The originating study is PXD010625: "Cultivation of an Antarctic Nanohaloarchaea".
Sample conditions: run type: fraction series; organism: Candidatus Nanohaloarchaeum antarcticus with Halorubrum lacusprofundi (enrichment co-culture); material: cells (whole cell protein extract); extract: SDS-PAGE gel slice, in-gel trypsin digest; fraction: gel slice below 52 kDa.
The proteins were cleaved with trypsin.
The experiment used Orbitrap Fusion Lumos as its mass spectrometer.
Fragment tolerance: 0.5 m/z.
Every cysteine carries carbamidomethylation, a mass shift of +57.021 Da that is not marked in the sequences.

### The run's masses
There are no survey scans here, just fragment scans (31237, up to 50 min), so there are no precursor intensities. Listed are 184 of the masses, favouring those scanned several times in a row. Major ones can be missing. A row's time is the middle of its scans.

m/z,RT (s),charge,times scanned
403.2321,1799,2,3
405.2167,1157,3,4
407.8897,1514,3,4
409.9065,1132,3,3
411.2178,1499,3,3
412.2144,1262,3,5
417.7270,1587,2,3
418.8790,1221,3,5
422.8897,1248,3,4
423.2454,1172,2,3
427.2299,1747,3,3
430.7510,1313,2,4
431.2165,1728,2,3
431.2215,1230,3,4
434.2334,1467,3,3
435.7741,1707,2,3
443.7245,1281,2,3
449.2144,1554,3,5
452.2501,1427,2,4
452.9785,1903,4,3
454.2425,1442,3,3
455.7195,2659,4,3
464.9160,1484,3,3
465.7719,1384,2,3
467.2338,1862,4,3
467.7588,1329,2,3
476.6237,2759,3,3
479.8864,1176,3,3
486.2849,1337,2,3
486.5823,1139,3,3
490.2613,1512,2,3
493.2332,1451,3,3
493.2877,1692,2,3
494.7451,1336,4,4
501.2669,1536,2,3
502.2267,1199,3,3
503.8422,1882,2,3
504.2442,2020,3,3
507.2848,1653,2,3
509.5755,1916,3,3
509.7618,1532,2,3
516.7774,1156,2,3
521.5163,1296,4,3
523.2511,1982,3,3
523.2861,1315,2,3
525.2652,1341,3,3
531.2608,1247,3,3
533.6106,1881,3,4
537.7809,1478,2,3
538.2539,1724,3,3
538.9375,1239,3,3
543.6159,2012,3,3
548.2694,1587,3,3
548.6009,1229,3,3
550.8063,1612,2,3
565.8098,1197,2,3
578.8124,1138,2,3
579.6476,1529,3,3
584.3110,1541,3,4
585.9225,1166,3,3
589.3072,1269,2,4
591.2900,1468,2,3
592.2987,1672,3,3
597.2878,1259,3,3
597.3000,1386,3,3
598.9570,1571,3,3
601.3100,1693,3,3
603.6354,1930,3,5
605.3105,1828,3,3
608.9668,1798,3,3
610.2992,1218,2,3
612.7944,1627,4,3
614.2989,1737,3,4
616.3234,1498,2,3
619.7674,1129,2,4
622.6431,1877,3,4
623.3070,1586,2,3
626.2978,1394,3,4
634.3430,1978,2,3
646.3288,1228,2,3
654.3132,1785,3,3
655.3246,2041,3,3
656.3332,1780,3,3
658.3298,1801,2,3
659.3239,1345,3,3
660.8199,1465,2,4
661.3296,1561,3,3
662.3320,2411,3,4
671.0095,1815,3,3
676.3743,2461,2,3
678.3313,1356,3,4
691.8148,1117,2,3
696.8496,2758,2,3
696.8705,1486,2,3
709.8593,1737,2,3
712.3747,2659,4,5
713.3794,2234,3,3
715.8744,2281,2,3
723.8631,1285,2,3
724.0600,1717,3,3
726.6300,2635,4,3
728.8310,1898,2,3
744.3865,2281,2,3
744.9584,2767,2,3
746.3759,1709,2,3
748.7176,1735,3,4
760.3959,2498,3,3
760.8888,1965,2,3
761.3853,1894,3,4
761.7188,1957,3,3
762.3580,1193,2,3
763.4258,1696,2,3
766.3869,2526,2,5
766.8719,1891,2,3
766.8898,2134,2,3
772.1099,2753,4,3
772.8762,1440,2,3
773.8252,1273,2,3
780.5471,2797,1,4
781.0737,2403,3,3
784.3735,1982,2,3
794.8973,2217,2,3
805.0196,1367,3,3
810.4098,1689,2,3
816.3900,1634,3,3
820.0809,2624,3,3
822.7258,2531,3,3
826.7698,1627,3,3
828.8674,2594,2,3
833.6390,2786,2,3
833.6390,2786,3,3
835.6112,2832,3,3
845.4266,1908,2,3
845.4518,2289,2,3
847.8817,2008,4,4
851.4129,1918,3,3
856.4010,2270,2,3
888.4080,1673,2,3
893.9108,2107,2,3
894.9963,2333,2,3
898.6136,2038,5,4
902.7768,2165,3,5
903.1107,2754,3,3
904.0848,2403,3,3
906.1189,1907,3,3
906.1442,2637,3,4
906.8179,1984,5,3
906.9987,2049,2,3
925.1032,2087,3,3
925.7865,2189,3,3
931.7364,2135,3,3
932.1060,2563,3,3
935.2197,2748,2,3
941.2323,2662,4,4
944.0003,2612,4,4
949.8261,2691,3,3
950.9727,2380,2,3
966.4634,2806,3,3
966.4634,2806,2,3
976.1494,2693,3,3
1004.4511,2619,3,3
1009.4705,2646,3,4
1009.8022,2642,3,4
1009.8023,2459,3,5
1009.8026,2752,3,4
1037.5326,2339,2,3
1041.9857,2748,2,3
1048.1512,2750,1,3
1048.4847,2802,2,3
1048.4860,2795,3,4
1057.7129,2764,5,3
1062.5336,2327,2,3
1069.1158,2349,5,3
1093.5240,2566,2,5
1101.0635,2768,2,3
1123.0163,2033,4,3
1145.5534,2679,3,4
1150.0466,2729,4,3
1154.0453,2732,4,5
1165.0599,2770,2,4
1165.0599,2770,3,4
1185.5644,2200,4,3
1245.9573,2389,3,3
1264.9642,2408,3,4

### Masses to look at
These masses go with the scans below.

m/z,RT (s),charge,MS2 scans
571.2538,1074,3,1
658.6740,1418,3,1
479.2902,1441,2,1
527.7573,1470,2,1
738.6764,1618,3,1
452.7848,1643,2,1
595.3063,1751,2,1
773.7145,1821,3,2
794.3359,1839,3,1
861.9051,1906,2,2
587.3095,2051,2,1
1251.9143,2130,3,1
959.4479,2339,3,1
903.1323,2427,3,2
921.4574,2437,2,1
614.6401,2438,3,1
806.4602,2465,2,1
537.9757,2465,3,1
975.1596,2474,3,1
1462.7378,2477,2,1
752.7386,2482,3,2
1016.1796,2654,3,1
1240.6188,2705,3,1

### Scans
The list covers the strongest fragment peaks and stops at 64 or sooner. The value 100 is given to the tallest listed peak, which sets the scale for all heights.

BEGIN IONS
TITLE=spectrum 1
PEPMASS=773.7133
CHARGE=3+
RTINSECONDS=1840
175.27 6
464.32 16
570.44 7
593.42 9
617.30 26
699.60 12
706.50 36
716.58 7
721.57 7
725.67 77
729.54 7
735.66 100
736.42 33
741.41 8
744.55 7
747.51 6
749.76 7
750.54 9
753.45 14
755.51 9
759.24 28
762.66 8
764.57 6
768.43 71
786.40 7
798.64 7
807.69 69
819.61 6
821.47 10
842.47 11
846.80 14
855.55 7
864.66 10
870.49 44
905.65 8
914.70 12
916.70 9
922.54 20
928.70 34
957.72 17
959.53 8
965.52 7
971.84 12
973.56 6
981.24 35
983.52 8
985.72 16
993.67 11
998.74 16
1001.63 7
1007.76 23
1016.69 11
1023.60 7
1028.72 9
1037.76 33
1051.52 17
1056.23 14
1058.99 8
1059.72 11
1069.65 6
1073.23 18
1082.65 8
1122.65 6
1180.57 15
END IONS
Top candidate: DLIERNELREETDLEGTMR
Match confidence: 99%
Peak annotations:
m/z 175.27: y1
m/z 464.32: y4
m/z 593.42: y5
m/z 706.50: y6
m/z 821.47: y7
m/z 922.54: y8
m/z 1051.52: y9
m/z 1180.57: y10
m/z 725.67: y12^2+
m/z 846.80: y14^2+
m/z 617.30: y15^3+
m/z 735.66: y18^3+
m/z 741.41: b6
m/z 870.49: b7
m/z 983.52: b8
m/z 570.44: b9^2+
m/z 699.60: b11^2+
m/z 807.69: b13^2+
m/z 928.70: b15^2+
m/z 1007.76: b17^2+
m/z 1073.23: b18^2+
m/z 716.58: y12-H2O^2+
m/z 965.52: b8-H2O
m/z 1122.65: b9-NH3
m/z 798.64: b13-H2O^2+
m/z 998.74: b17-H2O^2+
m/z 842.47: a7

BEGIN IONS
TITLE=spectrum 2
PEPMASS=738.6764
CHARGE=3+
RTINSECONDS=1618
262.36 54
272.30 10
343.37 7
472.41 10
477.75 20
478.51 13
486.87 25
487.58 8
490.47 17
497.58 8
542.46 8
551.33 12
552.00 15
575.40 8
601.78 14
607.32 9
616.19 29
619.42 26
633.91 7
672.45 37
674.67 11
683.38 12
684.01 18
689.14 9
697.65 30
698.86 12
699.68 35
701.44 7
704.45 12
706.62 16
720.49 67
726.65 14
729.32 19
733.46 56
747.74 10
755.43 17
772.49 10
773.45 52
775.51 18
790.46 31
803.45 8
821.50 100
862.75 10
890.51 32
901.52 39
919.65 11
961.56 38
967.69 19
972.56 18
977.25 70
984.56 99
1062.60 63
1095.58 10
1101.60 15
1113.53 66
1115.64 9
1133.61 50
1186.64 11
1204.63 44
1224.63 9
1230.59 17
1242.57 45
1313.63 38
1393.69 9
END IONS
Top candidate: DAERAETKAEEYTTELDSR
Match confidence: 99%
Peak annotations:
m/z 262.36: y2
m/z 490.47: y4
m/z 619.42: y5
m/z 720.49: y6
m/z 821.50: y7
m/z 984.56: y8
m/z 1113.53: y9
m/z 1242.57: y10
m/z 1313.63: y11
m/z 633.91: y16^3+
m/z 272.30: b5^2+
m/z 672.45: b6
m/z 773.45: b7
m/z 901.52: b8
m/z 972.56: b9
m/z 486.87: b9^2+
m/z 1101.60: b10
m/z 551.33: b10^2+
m/z 1230.59: b11
m/z 616.19: b11^2+
m/z 1393.69: b12
m/z 697.65: b12^2+
m/z 919.65: b16^2+
m/z 977.25: b17^2+
m/z 803.45: y7-H2O
m/z 1095.58: y9-H2O
m/z 1224.63: y10-H2O
m/z 755.43: b7-H2O
m/z 542.46: b10-H2O^2+
m/z 472.41: b4 or y4-H2O

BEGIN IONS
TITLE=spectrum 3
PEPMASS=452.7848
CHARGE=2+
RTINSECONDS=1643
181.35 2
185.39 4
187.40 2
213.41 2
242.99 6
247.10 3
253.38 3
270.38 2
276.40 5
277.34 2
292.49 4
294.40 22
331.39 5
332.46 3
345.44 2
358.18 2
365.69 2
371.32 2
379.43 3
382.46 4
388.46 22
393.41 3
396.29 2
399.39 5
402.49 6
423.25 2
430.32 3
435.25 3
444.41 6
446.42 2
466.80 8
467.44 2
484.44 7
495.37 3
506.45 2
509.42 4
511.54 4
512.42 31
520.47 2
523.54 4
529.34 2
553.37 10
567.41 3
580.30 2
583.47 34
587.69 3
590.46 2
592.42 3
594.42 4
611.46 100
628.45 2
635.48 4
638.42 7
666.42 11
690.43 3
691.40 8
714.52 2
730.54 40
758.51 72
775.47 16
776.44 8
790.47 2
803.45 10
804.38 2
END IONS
Top candidate: LREIVFK
Match confidence: 95%
Peak annotations:
m/z 294.40: y2
m/z 393.41: y3
m/z 635.48: y5
m/z 270.38: b2
m/z 399.39: b3
m/z 512.42: b4
m/z 611.46: b5
m/z 758.51: b6
m/z 495.37: b4-NH3
m/z 594.42: b5-NH3
m/z 371.32: a3
m/z 484.44: a4
m/z 583.47: a5
m/z 730.54: a6

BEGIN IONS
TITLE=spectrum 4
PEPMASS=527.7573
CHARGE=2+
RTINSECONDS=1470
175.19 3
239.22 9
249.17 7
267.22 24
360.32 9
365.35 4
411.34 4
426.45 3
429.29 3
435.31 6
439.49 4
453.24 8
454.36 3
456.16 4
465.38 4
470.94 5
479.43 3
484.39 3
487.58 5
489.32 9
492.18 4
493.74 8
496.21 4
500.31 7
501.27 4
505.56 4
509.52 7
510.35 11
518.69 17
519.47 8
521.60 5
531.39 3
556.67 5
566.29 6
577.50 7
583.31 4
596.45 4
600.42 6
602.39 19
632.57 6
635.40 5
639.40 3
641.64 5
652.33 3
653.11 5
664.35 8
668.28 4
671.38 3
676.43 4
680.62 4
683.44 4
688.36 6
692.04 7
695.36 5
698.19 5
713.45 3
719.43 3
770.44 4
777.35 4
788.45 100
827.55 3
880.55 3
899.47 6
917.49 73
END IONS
Top candidate: HEWLEGQR
Match confidence: 99%
Peak annotations:
m/z 175.19: y1
m/z 360.32: y3
m/z 489.32: y4
m/z 602.39: y5
m/z 788.45: y6
m/z 917.49: y7
m/z 267.22: b2
m/z 453.24: b3
m/z 566.29: b4
m/z 695.36: b5
m/z 880.55: b7
m/z 770.44: y6-H2O
m/z 899.47: y7-H2O
m/z 249.17: b2-H2O
m/z 435.31: b3-H2O
m/z 239.22: a2
m/z 518.69: parent-H2O^2+
m/z 454.36: b3 M+1

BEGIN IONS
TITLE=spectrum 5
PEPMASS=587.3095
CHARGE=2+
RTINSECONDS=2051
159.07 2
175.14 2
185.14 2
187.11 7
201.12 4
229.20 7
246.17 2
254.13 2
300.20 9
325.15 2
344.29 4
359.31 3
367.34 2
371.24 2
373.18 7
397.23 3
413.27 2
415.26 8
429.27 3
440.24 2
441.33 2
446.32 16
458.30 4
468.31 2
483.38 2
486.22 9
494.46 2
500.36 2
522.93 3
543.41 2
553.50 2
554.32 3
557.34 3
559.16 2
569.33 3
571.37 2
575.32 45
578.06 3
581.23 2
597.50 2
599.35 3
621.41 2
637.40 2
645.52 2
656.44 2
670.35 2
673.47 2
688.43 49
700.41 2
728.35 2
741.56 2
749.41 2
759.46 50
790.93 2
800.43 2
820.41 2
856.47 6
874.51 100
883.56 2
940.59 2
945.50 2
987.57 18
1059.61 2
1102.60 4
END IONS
Top candidate: ADIDALESLAR
Match confidence: 99%
Peak annotations:
m/z 175.14: y1
m/z 246.17: y2
m/z 359.31: y3
m/z 446.32: y4
m/z 575.32: y5
m/z 688.43: y6
m/z 759.46: y7
m/z 874.51: y8
m/z 987.57: y9
m/z 494.46: y9^2+
m/z 1102.60: y10
m/z 187.11: b2
m/z 300.20: b3
m/z 415.26: b4
m/z 486.22: b5
m/z 599.35: b6
m/z 728.35: b7
m/z 229.20: y2-NH3
m/z 429.27: y4-NH3
m/z 557.34: y5-H2O
m/z 856.47: y8-H2O
m/z 397.23: b4-H2O
m/z 468.31: b5-H2O
m/z 159.07: a2
m/z 458.30: a5
m/z 700.41: a7

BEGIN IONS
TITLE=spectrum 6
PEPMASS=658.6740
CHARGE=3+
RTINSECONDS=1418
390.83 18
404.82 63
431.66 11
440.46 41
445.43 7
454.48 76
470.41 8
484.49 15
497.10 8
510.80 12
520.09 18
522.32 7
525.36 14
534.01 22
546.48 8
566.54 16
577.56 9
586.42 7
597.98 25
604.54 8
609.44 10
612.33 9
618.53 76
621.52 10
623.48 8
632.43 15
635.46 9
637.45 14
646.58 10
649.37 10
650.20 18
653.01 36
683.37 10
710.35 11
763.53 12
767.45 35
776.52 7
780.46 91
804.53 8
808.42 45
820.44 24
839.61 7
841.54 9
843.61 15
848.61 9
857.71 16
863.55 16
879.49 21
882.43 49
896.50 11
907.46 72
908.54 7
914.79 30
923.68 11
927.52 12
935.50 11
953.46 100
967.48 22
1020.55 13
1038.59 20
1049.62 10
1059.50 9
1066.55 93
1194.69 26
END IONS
Top candidate: KYREQDFVKPASTYNK
Match confidence: 99%
Peak annotations:
m/z 525.36: y4
m/z 612.33: y5
m/z 683.37: y6
m/z 780.46: y7
m/z 390.83: y7^2+
m/z 908.54: y8
m/z 454.48: y8^2+
m/z 635.46: y11^2+
m/z 923.68: y15^2+
m/z 820.44: b6
m/z 967.48: b7
m/z 484.49: b7^2+
m/z 1066.55: b8
m/z 534.01: b8^2+
m/z 1194.69: b9
m/z 597.98: b9^2+
m/z 646.58: b10^2+
m/z 857.71: b14^2+
m/z 637.45: b10-H2O^2+
m/z 848.61: b14-H2O^2+
m/z 653.01: parent-H2O^3+

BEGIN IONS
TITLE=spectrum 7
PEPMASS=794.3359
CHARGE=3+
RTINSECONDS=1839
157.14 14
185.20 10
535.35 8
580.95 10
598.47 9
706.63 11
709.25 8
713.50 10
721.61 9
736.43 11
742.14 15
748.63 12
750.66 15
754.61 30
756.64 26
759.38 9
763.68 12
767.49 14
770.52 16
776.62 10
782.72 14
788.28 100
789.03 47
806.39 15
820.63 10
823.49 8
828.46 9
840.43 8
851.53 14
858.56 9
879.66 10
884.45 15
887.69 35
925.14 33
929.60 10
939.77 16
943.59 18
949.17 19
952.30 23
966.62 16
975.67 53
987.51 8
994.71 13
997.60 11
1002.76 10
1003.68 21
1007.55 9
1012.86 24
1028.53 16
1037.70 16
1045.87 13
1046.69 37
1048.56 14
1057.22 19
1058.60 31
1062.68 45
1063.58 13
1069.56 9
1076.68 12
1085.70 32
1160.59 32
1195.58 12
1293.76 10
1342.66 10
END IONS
Top candidate: unknown

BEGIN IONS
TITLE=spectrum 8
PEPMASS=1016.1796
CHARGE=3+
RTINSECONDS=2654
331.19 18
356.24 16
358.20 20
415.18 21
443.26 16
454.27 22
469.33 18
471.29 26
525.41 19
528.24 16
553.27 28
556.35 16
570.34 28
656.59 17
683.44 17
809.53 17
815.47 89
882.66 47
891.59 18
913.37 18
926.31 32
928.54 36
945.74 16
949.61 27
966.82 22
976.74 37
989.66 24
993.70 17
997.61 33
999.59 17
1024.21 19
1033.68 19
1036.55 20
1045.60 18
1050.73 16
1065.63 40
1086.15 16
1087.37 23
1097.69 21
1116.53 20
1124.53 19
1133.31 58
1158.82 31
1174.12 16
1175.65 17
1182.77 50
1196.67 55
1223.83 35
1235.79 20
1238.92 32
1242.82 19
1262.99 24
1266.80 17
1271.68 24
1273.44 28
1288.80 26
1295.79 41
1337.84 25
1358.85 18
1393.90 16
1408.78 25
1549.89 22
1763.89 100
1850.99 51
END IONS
Top candidate: GNADLVIVAEDVSPEEIVMHLPELAEEK
Match confidence: 99%
Peak annotations:
m/z 815.47: y7
m/z 928.54: y8
m/z 1065.63: y9
m/z 1295.79: y11
m/z 1408.78: y12
m/z 556.35: y14^3+
m/z 1763.89: y15
m/z 882.66: y15^2+
m/z 1133.31: y20^2+
m/z 1182.77: y21^2+
m/z 1238.92: y22^2+
m/z 1288.80: y23^2+
m/z 997.61: y27^3+
m/z 358.20: b4
m/z 471.29: b5
m/z 570.34: b6
m/z 683.44: b7
m/z 1116.53: b21^2+
m/z 1024.21: y18-H2O^2+
m/z 1393.90: y25-H2O^2+
m/z 454.27: b5-NH3
m/z 553.27: b6-NH3
m/z 443.26: a5
m/z 926.31: y16^2+ or b18^2+
m/z 1097.69: y19^2+ or b11
m/z 1196.67: y10 or b12
m/z 1850.99: y16 or b18

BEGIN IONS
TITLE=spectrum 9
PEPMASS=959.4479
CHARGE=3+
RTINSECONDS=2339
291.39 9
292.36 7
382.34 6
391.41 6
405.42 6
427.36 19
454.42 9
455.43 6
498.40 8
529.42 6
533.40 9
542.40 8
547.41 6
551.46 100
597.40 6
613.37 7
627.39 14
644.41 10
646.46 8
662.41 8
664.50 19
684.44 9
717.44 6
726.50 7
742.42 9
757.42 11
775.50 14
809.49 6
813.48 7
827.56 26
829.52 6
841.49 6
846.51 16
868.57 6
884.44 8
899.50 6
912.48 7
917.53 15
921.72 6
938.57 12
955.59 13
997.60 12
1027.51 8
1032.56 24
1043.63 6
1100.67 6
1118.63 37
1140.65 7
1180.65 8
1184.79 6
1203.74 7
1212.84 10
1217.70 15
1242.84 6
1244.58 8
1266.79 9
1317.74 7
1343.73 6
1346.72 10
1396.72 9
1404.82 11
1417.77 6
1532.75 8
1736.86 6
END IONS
Top candidate: EAAQFDLAADPDVDAEVYQYIPYGSK isolated at M+1
Match confidence: 99%
Peak annotations:
m/z 291.39: y3
m/z 454.42: y4
m/z 551.46: y5
m/z 664.50: y6
m/z 827.56: y7
m/z 955.59: y8
m/z 1118.63: y9
m/z 1217.70: y10
m/z 1346.72: y11
m/z 1417.77: y12
m/z 1532.75: y13
m/z 547.41: b5
m/z 662.41: b6
m/z 775.50: b7
m/z 846.51: b8
m/z 917.53: b9
m/z 1032.56: b10
m/z 1244.58: b12
m/z 1343.73: b13
m/z 533.40: y5-H2O
m/z 646.46: y6-H2O
m/z 809.49: y7-H2O
m/z 938.57: y8-NH3
m/z 1100.67: y9-H2O
m/z 382.34: b4-H2O
m/z 529.42: b5-H2O
m/z 644.41: b6-H2O
m/z 757.42: b7-H2O
m/z 829.52: b8-NH3
m/z 899.50: b9-H2O

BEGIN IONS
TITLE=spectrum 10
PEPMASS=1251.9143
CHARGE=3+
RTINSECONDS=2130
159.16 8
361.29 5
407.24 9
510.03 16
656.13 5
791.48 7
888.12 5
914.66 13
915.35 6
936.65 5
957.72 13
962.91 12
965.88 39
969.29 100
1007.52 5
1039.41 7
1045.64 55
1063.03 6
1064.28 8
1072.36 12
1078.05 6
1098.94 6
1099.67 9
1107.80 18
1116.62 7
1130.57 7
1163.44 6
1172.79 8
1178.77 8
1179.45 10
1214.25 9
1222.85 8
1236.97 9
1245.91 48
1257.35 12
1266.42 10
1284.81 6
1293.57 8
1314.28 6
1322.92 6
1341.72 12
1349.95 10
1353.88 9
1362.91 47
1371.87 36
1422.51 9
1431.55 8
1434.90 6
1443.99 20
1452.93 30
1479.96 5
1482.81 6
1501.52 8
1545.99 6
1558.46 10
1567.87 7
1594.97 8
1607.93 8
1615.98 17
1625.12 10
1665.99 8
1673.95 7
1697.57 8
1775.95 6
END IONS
Top candidate: GYWVDNDYPLSTEAPDFTSREYEARGPFESVR
Match confidence: 90%
Peak annotations:
m/z 361.29: y3
m/z 791.48: y7
m/z 510.03: y9^2+
m/z 965.88: y16^2+
m/z 1072.36: y18^2+
m/z 1107.80: y19^2+
m/z 1266.42: y22^2+
m/z 1322.92: y23^2+
m/z 914.66: y24^3+
m/z 1452.93: y25^2+
m/z 969.29: y25^3+
m/z 1045.64: y27^3+
m/z 1625.12: y28^2+
m/z 1116.62: y29^3+
m/z 1178.77: y30^3+
m/z 407.24: b3
m/z 1697.57: b29^2+
m/z 1130.57: y10-NH3
m/z 1063.03: y18-H2O^2+
m/z 1257.35: y22-H2O^2+
m/z 962.91: y25-H2O^3+
m/z 1558.46: y27-H2O^2+
m/z 1615.98: y28-H2O^2+
m/z 1245.91: parent-H2O^3+
m/z 159.16: imm(W)

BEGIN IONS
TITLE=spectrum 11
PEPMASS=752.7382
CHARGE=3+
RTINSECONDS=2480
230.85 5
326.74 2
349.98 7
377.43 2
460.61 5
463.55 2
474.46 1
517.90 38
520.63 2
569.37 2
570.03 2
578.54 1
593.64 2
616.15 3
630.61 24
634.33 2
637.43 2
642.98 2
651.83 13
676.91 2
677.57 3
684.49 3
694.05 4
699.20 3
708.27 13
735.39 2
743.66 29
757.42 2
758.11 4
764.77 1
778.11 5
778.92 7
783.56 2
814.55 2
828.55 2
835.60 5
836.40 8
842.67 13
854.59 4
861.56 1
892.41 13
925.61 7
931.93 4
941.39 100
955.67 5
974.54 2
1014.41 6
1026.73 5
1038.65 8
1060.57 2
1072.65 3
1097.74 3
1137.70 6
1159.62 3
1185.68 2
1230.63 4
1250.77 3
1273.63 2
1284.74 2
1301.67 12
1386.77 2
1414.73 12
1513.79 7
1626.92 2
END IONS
Top candidate: GGDFPLDSDRVAALVLLGGVER
Match confidence: 99%
Peak annotations:
m/z 230.85: y4^2+
m/z 630.61: y6
m/z 743.66: y7
m/z 842.67: y8
m/z 955.67: y9
m/z 1026.73: y10
m/z 1097.74: y11
m/z 778.11: y15^2+
m/z 835.60: y16^2+
m/z 892.41: y17^2+
m/z 1014.41: y19^2+
m/z 1060.57: b10
m/z 1159.62: b11
m/z 1230.63: b12
m/z 616.15: b12^2+
m/z 1301.67: b13
m/z 1414.73: b14
m/z 708.27: b14^2+
m/z 1513.79: b15
m/z 757.42: b15^2+
m/z 1626.92: b16
m/z 569.37: b6-H2O
m/z 684.49: b7-H2O

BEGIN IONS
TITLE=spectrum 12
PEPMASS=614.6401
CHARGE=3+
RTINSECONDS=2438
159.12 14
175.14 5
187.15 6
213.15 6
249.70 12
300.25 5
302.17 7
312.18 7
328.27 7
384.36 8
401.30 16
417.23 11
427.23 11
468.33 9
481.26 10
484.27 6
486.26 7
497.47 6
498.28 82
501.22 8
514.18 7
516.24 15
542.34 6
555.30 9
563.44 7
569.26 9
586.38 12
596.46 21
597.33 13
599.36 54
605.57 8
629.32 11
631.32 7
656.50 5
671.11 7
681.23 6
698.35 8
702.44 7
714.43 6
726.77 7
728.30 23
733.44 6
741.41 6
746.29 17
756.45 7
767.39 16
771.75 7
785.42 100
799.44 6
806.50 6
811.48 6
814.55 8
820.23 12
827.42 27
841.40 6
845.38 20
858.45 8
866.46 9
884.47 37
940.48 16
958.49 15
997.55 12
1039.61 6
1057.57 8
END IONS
Top candidate: ETVDWDVLVWTPPER
Match confidence: 99%
Peak annotations:
m/z 175.14: y1
m/z 401.30: y3
m/z 498.28: y4
m/z 249.70: y4^2+
m/z 599.36: y5
m/z 300.25: y5^2+
m/z 785.42: y6
m/z 884.47: y7
m/z 997.55: y8
m/z 806.50: y13^2+
m/z 631.32: b5
m/z 746.29: b6
m/z 845.38: b7
m/z 958.49: b8
m/z 1057.57: b9
m/z 481.26: y4-NH3
m/z 767.39: y6-H2O
m/z 866.46: y7-H2O
m/z 213.15: b2-H2O
m/z 312.18: b3-H2O
m/z 427.23: b4-H2O
m/z 728.30: b6-H2O
m/z 827.42: b7-H2O
m/z 940.48: b8-H2O
m/z 1039.61: b9-H2O
m/z 302.17: a3
m/z 417.23: a4
m/z 159.12: imm(W)

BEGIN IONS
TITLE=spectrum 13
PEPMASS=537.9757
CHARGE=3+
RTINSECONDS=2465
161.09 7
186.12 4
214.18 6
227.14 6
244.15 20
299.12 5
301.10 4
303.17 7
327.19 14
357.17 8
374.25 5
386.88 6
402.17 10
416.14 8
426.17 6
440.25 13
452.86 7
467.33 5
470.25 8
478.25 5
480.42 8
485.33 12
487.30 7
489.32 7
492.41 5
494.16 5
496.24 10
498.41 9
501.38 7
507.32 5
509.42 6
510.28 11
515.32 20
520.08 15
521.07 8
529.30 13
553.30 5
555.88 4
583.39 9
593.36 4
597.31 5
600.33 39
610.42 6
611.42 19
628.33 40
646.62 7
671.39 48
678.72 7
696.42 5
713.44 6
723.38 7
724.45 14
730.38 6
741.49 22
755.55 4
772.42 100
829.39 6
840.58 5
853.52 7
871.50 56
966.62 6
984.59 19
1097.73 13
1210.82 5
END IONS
Top candidate: GMNVLLIVTADQLPK
Match confidence: 99%
Peak annotations:
m/z 244.15: y2
m/z 357.17: y3
m/z 485.33: y4
m/z 600.33: y5
m/z 671.39: y6
m/z 772.42: y7
m/z 386.88: y7^2+
m/z 871.50: y8
m/z 984.59: y9
m/z 1097.73: y10
m/z 1210.82: y11
m/z 303.17: b3
m/z 402.17: b4
m/z 515.32: b5
m/z 741.49: b7
m/z 840.58: b8
m/z 227.14: y2-NH3
m/z 467.33: y4-H2O
m/z 583.39: y5-NH3
m/z 853.52: y8-H2O
m/z 966.62: y9-H2O
m/z 610.42: b6-H2O
m/z 611.42: b6-NH3
m/z 161.09: a2
m/z 487.30: a5
m/z 628.33: b6 or b12^2+
m/z 724.45: b14-H2O^2+ or b7-NH3

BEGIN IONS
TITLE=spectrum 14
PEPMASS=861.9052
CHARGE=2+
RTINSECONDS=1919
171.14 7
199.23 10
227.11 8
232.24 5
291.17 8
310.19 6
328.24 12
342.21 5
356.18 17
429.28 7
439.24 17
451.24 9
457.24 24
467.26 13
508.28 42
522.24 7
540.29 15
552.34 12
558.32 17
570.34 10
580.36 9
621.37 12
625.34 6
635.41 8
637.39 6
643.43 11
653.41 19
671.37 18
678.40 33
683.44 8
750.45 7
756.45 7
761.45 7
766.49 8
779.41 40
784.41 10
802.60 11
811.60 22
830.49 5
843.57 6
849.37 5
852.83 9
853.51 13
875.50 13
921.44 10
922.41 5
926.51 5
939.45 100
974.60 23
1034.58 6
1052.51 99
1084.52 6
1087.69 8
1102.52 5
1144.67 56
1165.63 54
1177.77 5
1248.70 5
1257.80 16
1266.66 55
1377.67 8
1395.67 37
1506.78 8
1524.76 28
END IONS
Top candidate: TPEETLLCTGIGCSGK
Match confidence: 99%
Peak annotations:
m/z 291.17: y3
m/z 451.24: y4
m/z 508.28: y5
m/z 621.37: y6
m/z 678.40: y7
m/z 779.41: y8
m/z 939.45: y9
m/z 1052.51: y10
m/z 1165.63: y11
m/z 1266.66: y12
m/z 1395.67: y13
m/z 1524.76: y14
m/z 811.60: y15^2+
m/z 199.23: b2
m/z 328.24: b3
m/z 457.24: b4
m/z 558.32: b5
m/z 671.37: b6
m/z 784.41: b7
m/z 1102.52: b10
m/z 761.45: y8-H2O
m/z 921.44: y9-H2O
m/z 1034.58: y10-H2O
m/z 1248.70: y12-H2O
m/z 1377.67: y13-H2O
m/z 1506.78: y14-H2O
m/z 802.60: y15-H2O^2+
m/z 310.19: b3-H2O
m/z 439.24: b4-H2O
m/z 540.29: b5-H2O
m/z 653.41: b6-H2O
m/z 766.49: b7-H2O
m/z 926.51: b8-H2O
m/z 1084.52: b10-H2O
m/z 171.14: a2
m/z 429.28: a4
m/z 643.43: a6
m/z 756.45: a7
m/z 852.83: parent-H2O^2+

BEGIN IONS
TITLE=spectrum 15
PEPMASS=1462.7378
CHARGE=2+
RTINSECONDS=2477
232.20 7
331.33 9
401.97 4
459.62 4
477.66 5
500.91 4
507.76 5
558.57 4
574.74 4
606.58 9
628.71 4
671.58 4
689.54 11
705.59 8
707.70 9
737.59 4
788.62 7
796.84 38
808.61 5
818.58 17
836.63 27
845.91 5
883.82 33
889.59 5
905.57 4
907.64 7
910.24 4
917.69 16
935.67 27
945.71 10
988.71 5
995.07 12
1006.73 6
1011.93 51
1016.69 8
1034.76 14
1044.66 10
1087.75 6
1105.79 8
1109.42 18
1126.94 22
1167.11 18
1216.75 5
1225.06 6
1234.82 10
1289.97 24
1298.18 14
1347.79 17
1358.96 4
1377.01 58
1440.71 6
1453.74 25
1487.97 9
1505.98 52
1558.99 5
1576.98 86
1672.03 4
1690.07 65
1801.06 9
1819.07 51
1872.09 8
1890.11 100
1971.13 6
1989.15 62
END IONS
Top candidate: TEVFDDEVVAELAESYDKSPAQVILR isolated at M+1
Match confidence: 99%
Peak annotations:
m/z 628.71: y5
m/z 796.84: y7
m/z 883.82: y8
m/z 1011.93: y9
m/z 1126.94: y10
m/z 1289.97: y11
m/z 1377.01: y12
m/z 1505.98: y13
m/z 1576.98: y14
m/z 1690.07: y15
m/z 845.91: y15^2+
m/z 1819.07: y16
m/z 910.24: y16^2+
m/z 1890.11: y17
m/z 945.71: y17^2+
m/z 1989.15: y18
m/z 1044.66: y19^2+
m/z 1109.42: y20^2+
m/z 477.66: b4
m/z 707.70: b6
m/z 836.63: b7
m/z 935.67: b8
m/z 1034.76: b9
m/z 1105.79: b10
m/z 1234.82: b11
m/z 1347.79: b12
m/z 1358.96: y12-H2O
m/z 1487.97: y13-H2O
m/z 1558.99: y14-H2O
m/z 1672.03: y15-H2O
m/z 1801.06: y16-H2O
m/z 1872.09: y17-H2O
m/z 1971.13: y18-H2O
m/z 459.62: b4-H2O
m/z 689.54: b6-H2O
m/z 818.58: b7-H2O
m/z 917.69: b8-H2O
m/z 1016.69: b9-H2O
m/z 1087.75: b10-H2O
m/z 1216.75: b11-H2O
m/z 808.61: a7
m/z 907.64: a8
m/z 1006.73: a9
m/z 995.07: y18^2+ or y9-NH3

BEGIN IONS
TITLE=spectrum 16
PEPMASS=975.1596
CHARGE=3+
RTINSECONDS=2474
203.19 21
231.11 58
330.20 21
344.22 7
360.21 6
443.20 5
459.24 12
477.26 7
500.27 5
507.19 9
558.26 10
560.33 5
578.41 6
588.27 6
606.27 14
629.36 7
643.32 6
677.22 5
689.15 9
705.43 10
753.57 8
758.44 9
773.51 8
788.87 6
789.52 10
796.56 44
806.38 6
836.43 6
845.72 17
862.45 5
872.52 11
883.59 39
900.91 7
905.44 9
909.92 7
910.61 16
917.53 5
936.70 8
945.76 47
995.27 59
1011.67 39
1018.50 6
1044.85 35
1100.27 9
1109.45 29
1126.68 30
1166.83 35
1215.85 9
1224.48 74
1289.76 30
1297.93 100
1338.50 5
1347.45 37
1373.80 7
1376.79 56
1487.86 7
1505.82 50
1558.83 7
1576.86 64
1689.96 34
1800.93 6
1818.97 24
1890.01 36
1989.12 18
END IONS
Top candidate: TEVFDDEVVAELAESYDKSPAQVILR
Match confidence: 99%
Peak annotations:
m/z 500.27: y4
m/z 796.56: y7
m/z 883.59: y8
m/z 1011.67: y9
m/z 1126.68: y10
m/z 1289.76: y11
m/z 1376.79: y12
m/z 689.15: y12^2+
m/z 1505.82: y13
m/z 753.57: y13^2+
m/z 1576.86: y14
m/z 788.87: y14^2+
m/z 1689.96: y15
m/z 845.72: y15^2+
m/z 1818.97: y16
m/z 909.92: y16^2+
m/z 1890.01: y17
m/z 945.76: y17^2+
m/z 1989.12: y18
m/z 995.27: y18^2+
m/z 1044.85: y19^2+
m/z 1109.45: y20^2+
m/z 1166.83: y21^2+
m/z 1224.48: y22^2+
m/z 1297.93: y23^2+
m/z 1347.45: y24^2+
m/z 231.11: b2
m/z 330.20: b3
m/z 477.26: b4
m/z 836.43: b7
m/z 1487.86: y13-H2O
m/z 1558.83: y14-H2O
m/z 1800.93: y16-H2O
m/z 900.91: y16-H2O^2+
m/z 936.70: y17-H2O^2+
m/z 1100.27: y20-H2O^2+
m/z 1215.85: y22-NH3^2+
m/z 459.24: b4-H2O
m/z 917.53: b8-H2O
m/z 203.19: a2

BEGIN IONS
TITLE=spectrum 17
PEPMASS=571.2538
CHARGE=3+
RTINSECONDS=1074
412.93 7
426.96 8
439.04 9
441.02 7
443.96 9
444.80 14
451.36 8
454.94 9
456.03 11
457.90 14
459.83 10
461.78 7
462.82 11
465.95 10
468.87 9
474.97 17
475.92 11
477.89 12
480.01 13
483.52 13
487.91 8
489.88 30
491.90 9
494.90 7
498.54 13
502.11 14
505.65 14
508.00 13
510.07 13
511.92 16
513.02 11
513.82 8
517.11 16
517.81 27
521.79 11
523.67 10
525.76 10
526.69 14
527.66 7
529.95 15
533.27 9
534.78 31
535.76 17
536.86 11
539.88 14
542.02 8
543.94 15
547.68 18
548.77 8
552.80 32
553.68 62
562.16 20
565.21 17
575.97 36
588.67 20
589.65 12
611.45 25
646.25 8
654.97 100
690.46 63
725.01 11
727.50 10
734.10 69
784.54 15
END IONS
Top candidate: GSTSASAGDTSESRQDR
Match confidence: 99%
Peak annotations:
m/z 575.97: y10^2+
m/z 611.45: y11^2+
m/z 654.97: y12^2+
m/z 690.46: y13^2+
m/z 734.10: y14^2+
m/z 784.54: y15^2+
m/z 562.16: b7
m/z 461.78: b11^2+
m/z 489.88: y8^2+ or y14^3+

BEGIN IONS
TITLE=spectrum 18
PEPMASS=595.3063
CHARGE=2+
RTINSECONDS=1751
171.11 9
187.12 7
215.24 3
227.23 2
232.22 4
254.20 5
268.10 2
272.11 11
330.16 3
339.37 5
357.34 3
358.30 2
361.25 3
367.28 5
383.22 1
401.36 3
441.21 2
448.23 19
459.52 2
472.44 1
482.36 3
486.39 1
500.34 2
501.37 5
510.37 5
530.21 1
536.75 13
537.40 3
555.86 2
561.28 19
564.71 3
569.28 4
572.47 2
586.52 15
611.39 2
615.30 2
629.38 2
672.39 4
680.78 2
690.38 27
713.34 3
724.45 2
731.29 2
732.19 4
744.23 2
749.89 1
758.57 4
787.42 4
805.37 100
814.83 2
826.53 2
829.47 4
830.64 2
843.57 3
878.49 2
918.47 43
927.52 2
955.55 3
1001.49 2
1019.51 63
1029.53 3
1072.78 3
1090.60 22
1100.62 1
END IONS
Top candidate: VATLDELSEGR
Match confidence: 99%
Peak annotations:
m/z 232.22: y2
m/z 361.25: y3
m/z 448.23: y4
m/z 561.28: y5
m/z 690.38: y6
m/z 805.37: y7
m/z 918.47: y8
m/z 1019.51: y9
m/z 510.37: y9^2+
m/z 1090.60: y10
m/z 171.11: b2
m/z 272.11: b3
m/z 500.34: b5
m/z 629.38: b6
m/z 829.47: b8
m/z 672.39: y6-H2O
m/z 787.42: y7-H2O
m/z 536.75: y10-H2O^2+
m/z 254.20: b3-H2O
m/z 367.28: b4-H2O
m/z 482.36: b5-H2O
m/z 611.39: b6-H2O
m/z 724.45: b7-H2O
m/z 357.34: a4
m/z 586.52: parent-H2O^2+
m/z 830.64: b8 M+1

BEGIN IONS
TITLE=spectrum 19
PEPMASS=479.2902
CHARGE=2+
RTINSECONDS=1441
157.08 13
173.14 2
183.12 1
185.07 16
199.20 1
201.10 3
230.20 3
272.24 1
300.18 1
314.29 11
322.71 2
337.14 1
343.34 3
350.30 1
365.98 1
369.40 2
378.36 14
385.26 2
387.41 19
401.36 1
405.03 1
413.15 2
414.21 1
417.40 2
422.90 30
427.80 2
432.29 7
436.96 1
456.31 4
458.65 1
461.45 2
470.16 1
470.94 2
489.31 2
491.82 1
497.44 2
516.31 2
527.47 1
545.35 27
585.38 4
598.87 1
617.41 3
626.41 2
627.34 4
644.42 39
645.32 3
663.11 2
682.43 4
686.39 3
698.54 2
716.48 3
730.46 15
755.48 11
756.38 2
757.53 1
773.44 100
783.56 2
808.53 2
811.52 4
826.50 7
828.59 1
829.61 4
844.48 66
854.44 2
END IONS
Top candidate: LAEVLREK
Match confidence: 99%
Peak annotations:
m/z 432.29: y3
m/z 545.35: y4
m/z 644.42: y5
m/z 322.71: y5^2+
m/z 773.44: y6
m/z 387.41: y6^2+
m/z 844.48: y7
m/z 422.90: y7^2+
m/z 185.07: b2
m/z 314.29: b3
m/z 413.15: b4
m/z 682.43: b6
m/z 811.52: b7
m/z 627.34: y5-NH3
m/z 755.48: y6-H2O
m/z 378.36: y6-H2O^2+
m/z 826.50: y7-H2O
m/z 157.08: a2
m/z 645.32: y5 M+1

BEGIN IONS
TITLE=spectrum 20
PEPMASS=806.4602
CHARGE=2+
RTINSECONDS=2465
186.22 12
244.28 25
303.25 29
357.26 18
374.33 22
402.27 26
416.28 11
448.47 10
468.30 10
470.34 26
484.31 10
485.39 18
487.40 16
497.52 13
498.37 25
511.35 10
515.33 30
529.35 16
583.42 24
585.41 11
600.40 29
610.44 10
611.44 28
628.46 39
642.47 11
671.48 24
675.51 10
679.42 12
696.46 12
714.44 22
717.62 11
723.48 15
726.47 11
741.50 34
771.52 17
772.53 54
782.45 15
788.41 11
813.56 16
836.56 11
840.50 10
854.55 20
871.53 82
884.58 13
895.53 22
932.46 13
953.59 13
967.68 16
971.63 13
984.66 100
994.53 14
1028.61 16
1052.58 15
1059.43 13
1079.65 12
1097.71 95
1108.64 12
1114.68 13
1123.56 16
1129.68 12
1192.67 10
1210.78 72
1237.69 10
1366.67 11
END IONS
Same neutral mass as scan 13, in a different charge state and at about the same time. Shared peaks include scan 13's y4, y5, y6, y7, y8, y9, y10 and y11.
Top candidate: GMNVLLIVTADQLPK
Match confidence: 99%
Peak annotations:
m/z 244.28: y2
m/z 357.26: y3
m/z 485.39: y4
m/z 600.40: y5
m/z 671.48: y6
m/z 772.53: y7
m/z 871.53: y8
m/z 984.66: y9
m/z 1097.71: y10
m/z 1210.78: y11
m/z 303.25: b3
m/z 402.27: b4
m/z 515.33: b5
m/z 628.46: b6
m/z 741.50: b7
m/z 840.50: b8
m/z 583.42: y5-NH3
m/z 854.55: y8-NH3
m/z 498.37: b5-NH3
m/z 610.44: b6-H2O
m/z 611.44: b6-NH3
m/z 723.48: b7-H2O
m/z 1237.69: b12-H2O
m/z 374.33: a4
m/z 487.40: a5

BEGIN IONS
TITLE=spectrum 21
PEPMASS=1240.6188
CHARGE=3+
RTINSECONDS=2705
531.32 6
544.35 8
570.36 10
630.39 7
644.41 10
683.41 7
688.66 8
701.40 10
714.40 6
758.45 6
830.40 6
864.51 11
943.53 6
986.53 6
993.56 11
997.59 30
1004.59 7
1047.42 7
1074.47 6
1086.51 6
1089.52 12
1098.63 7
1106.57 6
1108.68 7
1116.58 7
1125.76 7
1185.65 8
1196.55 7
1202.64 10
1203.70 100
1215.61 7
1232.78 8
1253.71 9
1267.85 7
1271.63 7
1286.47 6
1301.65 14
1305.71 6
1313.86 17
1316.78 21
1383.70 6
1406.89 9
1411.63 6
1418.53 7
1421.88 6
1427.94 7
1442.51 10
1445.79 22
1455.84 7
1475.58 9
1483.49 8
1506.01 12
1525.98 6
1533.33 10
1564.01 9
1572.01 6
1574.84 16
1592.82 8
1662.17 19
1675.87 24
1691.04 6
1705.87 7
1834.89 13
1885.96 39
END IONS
Top candidate: GLDDDDAKQMIVSGFIEPITEELPIEYAVELNR
Match confidence: 99%
Peak annotations:
m/z 531.32: y4
m/z 630.39: y5
m/z 701.40: y6
m/z 864.51: y7
m/z 993.56: y8
m/z 1106.57: y9
m/z 1203.70: y10
m/z 1316.78: y11
m/z 1574.84: y13
m/z 1675.87: y14
m/z 1885.96: y16
m/z 943.53: y16^2+
m/z 830.40: b8
m/z 1089.52: b10
m/z 1301.65: b12
m/z 1592.82: b15
m/z 1705.87: b16
m/z 1834.89: b17
m/z 683.41: y6-H2O
m/z 1202.64: b11 or b22^2+

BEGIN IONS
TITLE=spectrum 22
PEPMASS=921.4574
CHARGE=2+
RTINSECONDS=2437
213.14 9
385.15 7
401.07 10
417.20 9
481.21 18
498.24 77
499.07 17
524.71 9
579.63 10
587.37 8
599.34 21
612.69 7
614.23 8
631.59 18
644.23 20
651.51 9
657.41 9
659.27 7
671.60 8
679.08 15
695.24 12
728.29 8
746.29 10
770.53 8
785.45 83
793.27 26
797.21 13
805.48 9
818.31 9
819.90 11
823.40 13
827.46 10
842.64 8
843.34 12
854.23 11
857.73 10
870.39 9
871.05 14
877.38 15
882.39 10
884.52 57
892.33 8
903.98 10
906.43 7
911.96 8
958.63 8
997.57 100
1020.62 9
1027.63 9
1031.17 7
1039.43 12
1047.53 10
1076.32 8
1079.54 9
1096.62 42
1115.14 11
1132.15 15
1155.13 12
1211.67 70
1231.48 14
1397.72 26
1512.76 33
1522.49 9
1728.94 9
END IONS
The same neutral mass as scan 12, at another charge and at about the same time. Recurring here: scan 12's b6, y4, y5, y6, y7 and y8.
Top candidate: ETVDWDVLVWTPPER
Match confidence: 99%
Peak annotations:
m/z 498.24: y4
m/z 599.34: y5
m/z 785.45: y6
m/z 884.52: y7
m/z 997.57: y8
m/z 1096.62: y9
m/z 1211.67: y10
m/z 1397.72: y11
m/z 1512.76: y12
m/z 746.29: b6
m/z 481.21: y4-NH3
m/z 1079.54: y9-NH3
m/z 213.14: b2-H2O
m/z 614.23: b5-NH3
m/z 728.29: b6-H2O
m/z 827.46: b7-H2O
m/z 417.20: a4
m/z 499.07: y4 M+1

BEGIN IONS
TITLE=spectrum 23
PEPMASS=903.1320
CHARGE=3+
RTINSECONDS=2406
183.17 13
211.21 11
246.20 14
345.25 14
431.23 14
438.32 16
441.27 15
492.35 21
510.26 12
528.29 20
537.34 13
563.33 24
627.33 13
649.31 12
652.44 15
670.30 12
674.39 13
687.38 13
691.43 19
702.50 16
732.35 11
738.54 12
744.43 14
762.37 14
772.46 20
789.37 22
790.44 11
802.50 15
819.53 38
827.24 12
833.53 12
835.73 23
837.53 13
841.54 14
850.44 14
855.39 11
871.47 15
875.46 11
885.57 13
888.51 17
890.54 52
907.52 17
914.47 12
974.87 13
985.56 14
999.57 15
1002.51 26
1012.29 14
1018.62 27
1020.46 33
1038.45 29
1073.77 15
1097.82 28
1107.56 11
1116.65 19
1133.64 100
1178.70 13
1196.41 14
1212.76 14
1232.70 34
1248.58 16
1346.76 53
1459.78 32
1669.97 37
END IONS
Top candidate: SNTSSPIYGMPILNVDQAQQAFVVK
Match confidence: 99%
Peak annotations:
m/z 246.20: y2
m/z 345.25: y3
m/z 492.35: y4
m/z 563.33: y5
m/z 691.43: y6
m/z 819.53: y7
m/z 890.54: y8
m/z 1018.62: y9
m/z 1133.64: y10
m/z 1232.70: y11
m/z 1346.76: y12
m/z 1459.78: y13
m/z 1669.97: y15
m/z 835.73: y15^2+
m/z 687.38: b7
m/z 850.44: b8
m/z 907.52: b9
m/z 1038.45: b10
m/z 1248.58: b12
m/z 738.54: b14^2+
m/z 802.50: y7-NH3
m/z 670.30: b7-NH3
m/z 1020.46: b10-H2O

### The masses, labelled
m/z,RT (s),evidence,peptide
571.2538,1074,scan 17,GSTSASAGDTSESRQDR
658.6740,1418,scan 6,KYREQDFVKPASTYNK
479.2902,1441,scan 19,LAEVLREK
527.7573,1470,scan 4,HEWLEGQR
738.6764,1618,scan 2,DAERAETKAEEYTTELDSR
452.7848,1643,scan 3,LREIVFK
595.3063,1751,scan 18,VATLDELSEGR
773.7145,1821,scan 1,DLIERNELREETDLEGTMR
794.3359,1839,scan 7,unlabelled
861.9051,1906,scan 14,TPEETLLCTGIGCSGK
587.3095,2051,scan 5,ADIDALESLAR
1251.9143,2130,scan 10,GYWVDNDYPLSTEAPDFTSREYEARGPFESVR
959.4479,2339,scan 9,EAAQFDLAADPDVDAEVYQYIPYGSK isolated at M+1
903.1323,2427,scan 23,SNTSSPIYGMPILNVDQAQQAFVVK
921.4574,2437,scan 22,ETVDWDVLVWTPPER
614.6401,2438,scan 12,ETVDWDVLVWTPPER
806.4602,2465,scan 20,GMNVLLIVTADQLPK
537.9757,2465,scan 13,GMNVLLIVTADQLPK
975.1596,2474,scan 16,TEVFDDEVVAELAESYDKSPAQVILR
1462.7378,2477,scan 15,TEVFDDEVVAELAESYDKSPAQVILR isolated at M+1
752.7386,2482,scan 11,GGDFPLDSDRVAALVLLGGVER
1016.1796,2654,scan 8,GNADLVIVAEDVSPEEIVMHLPELAEEK
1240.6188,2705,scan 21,GLDDDDAKQMIVSGFIEPITEELPIEYAVELNR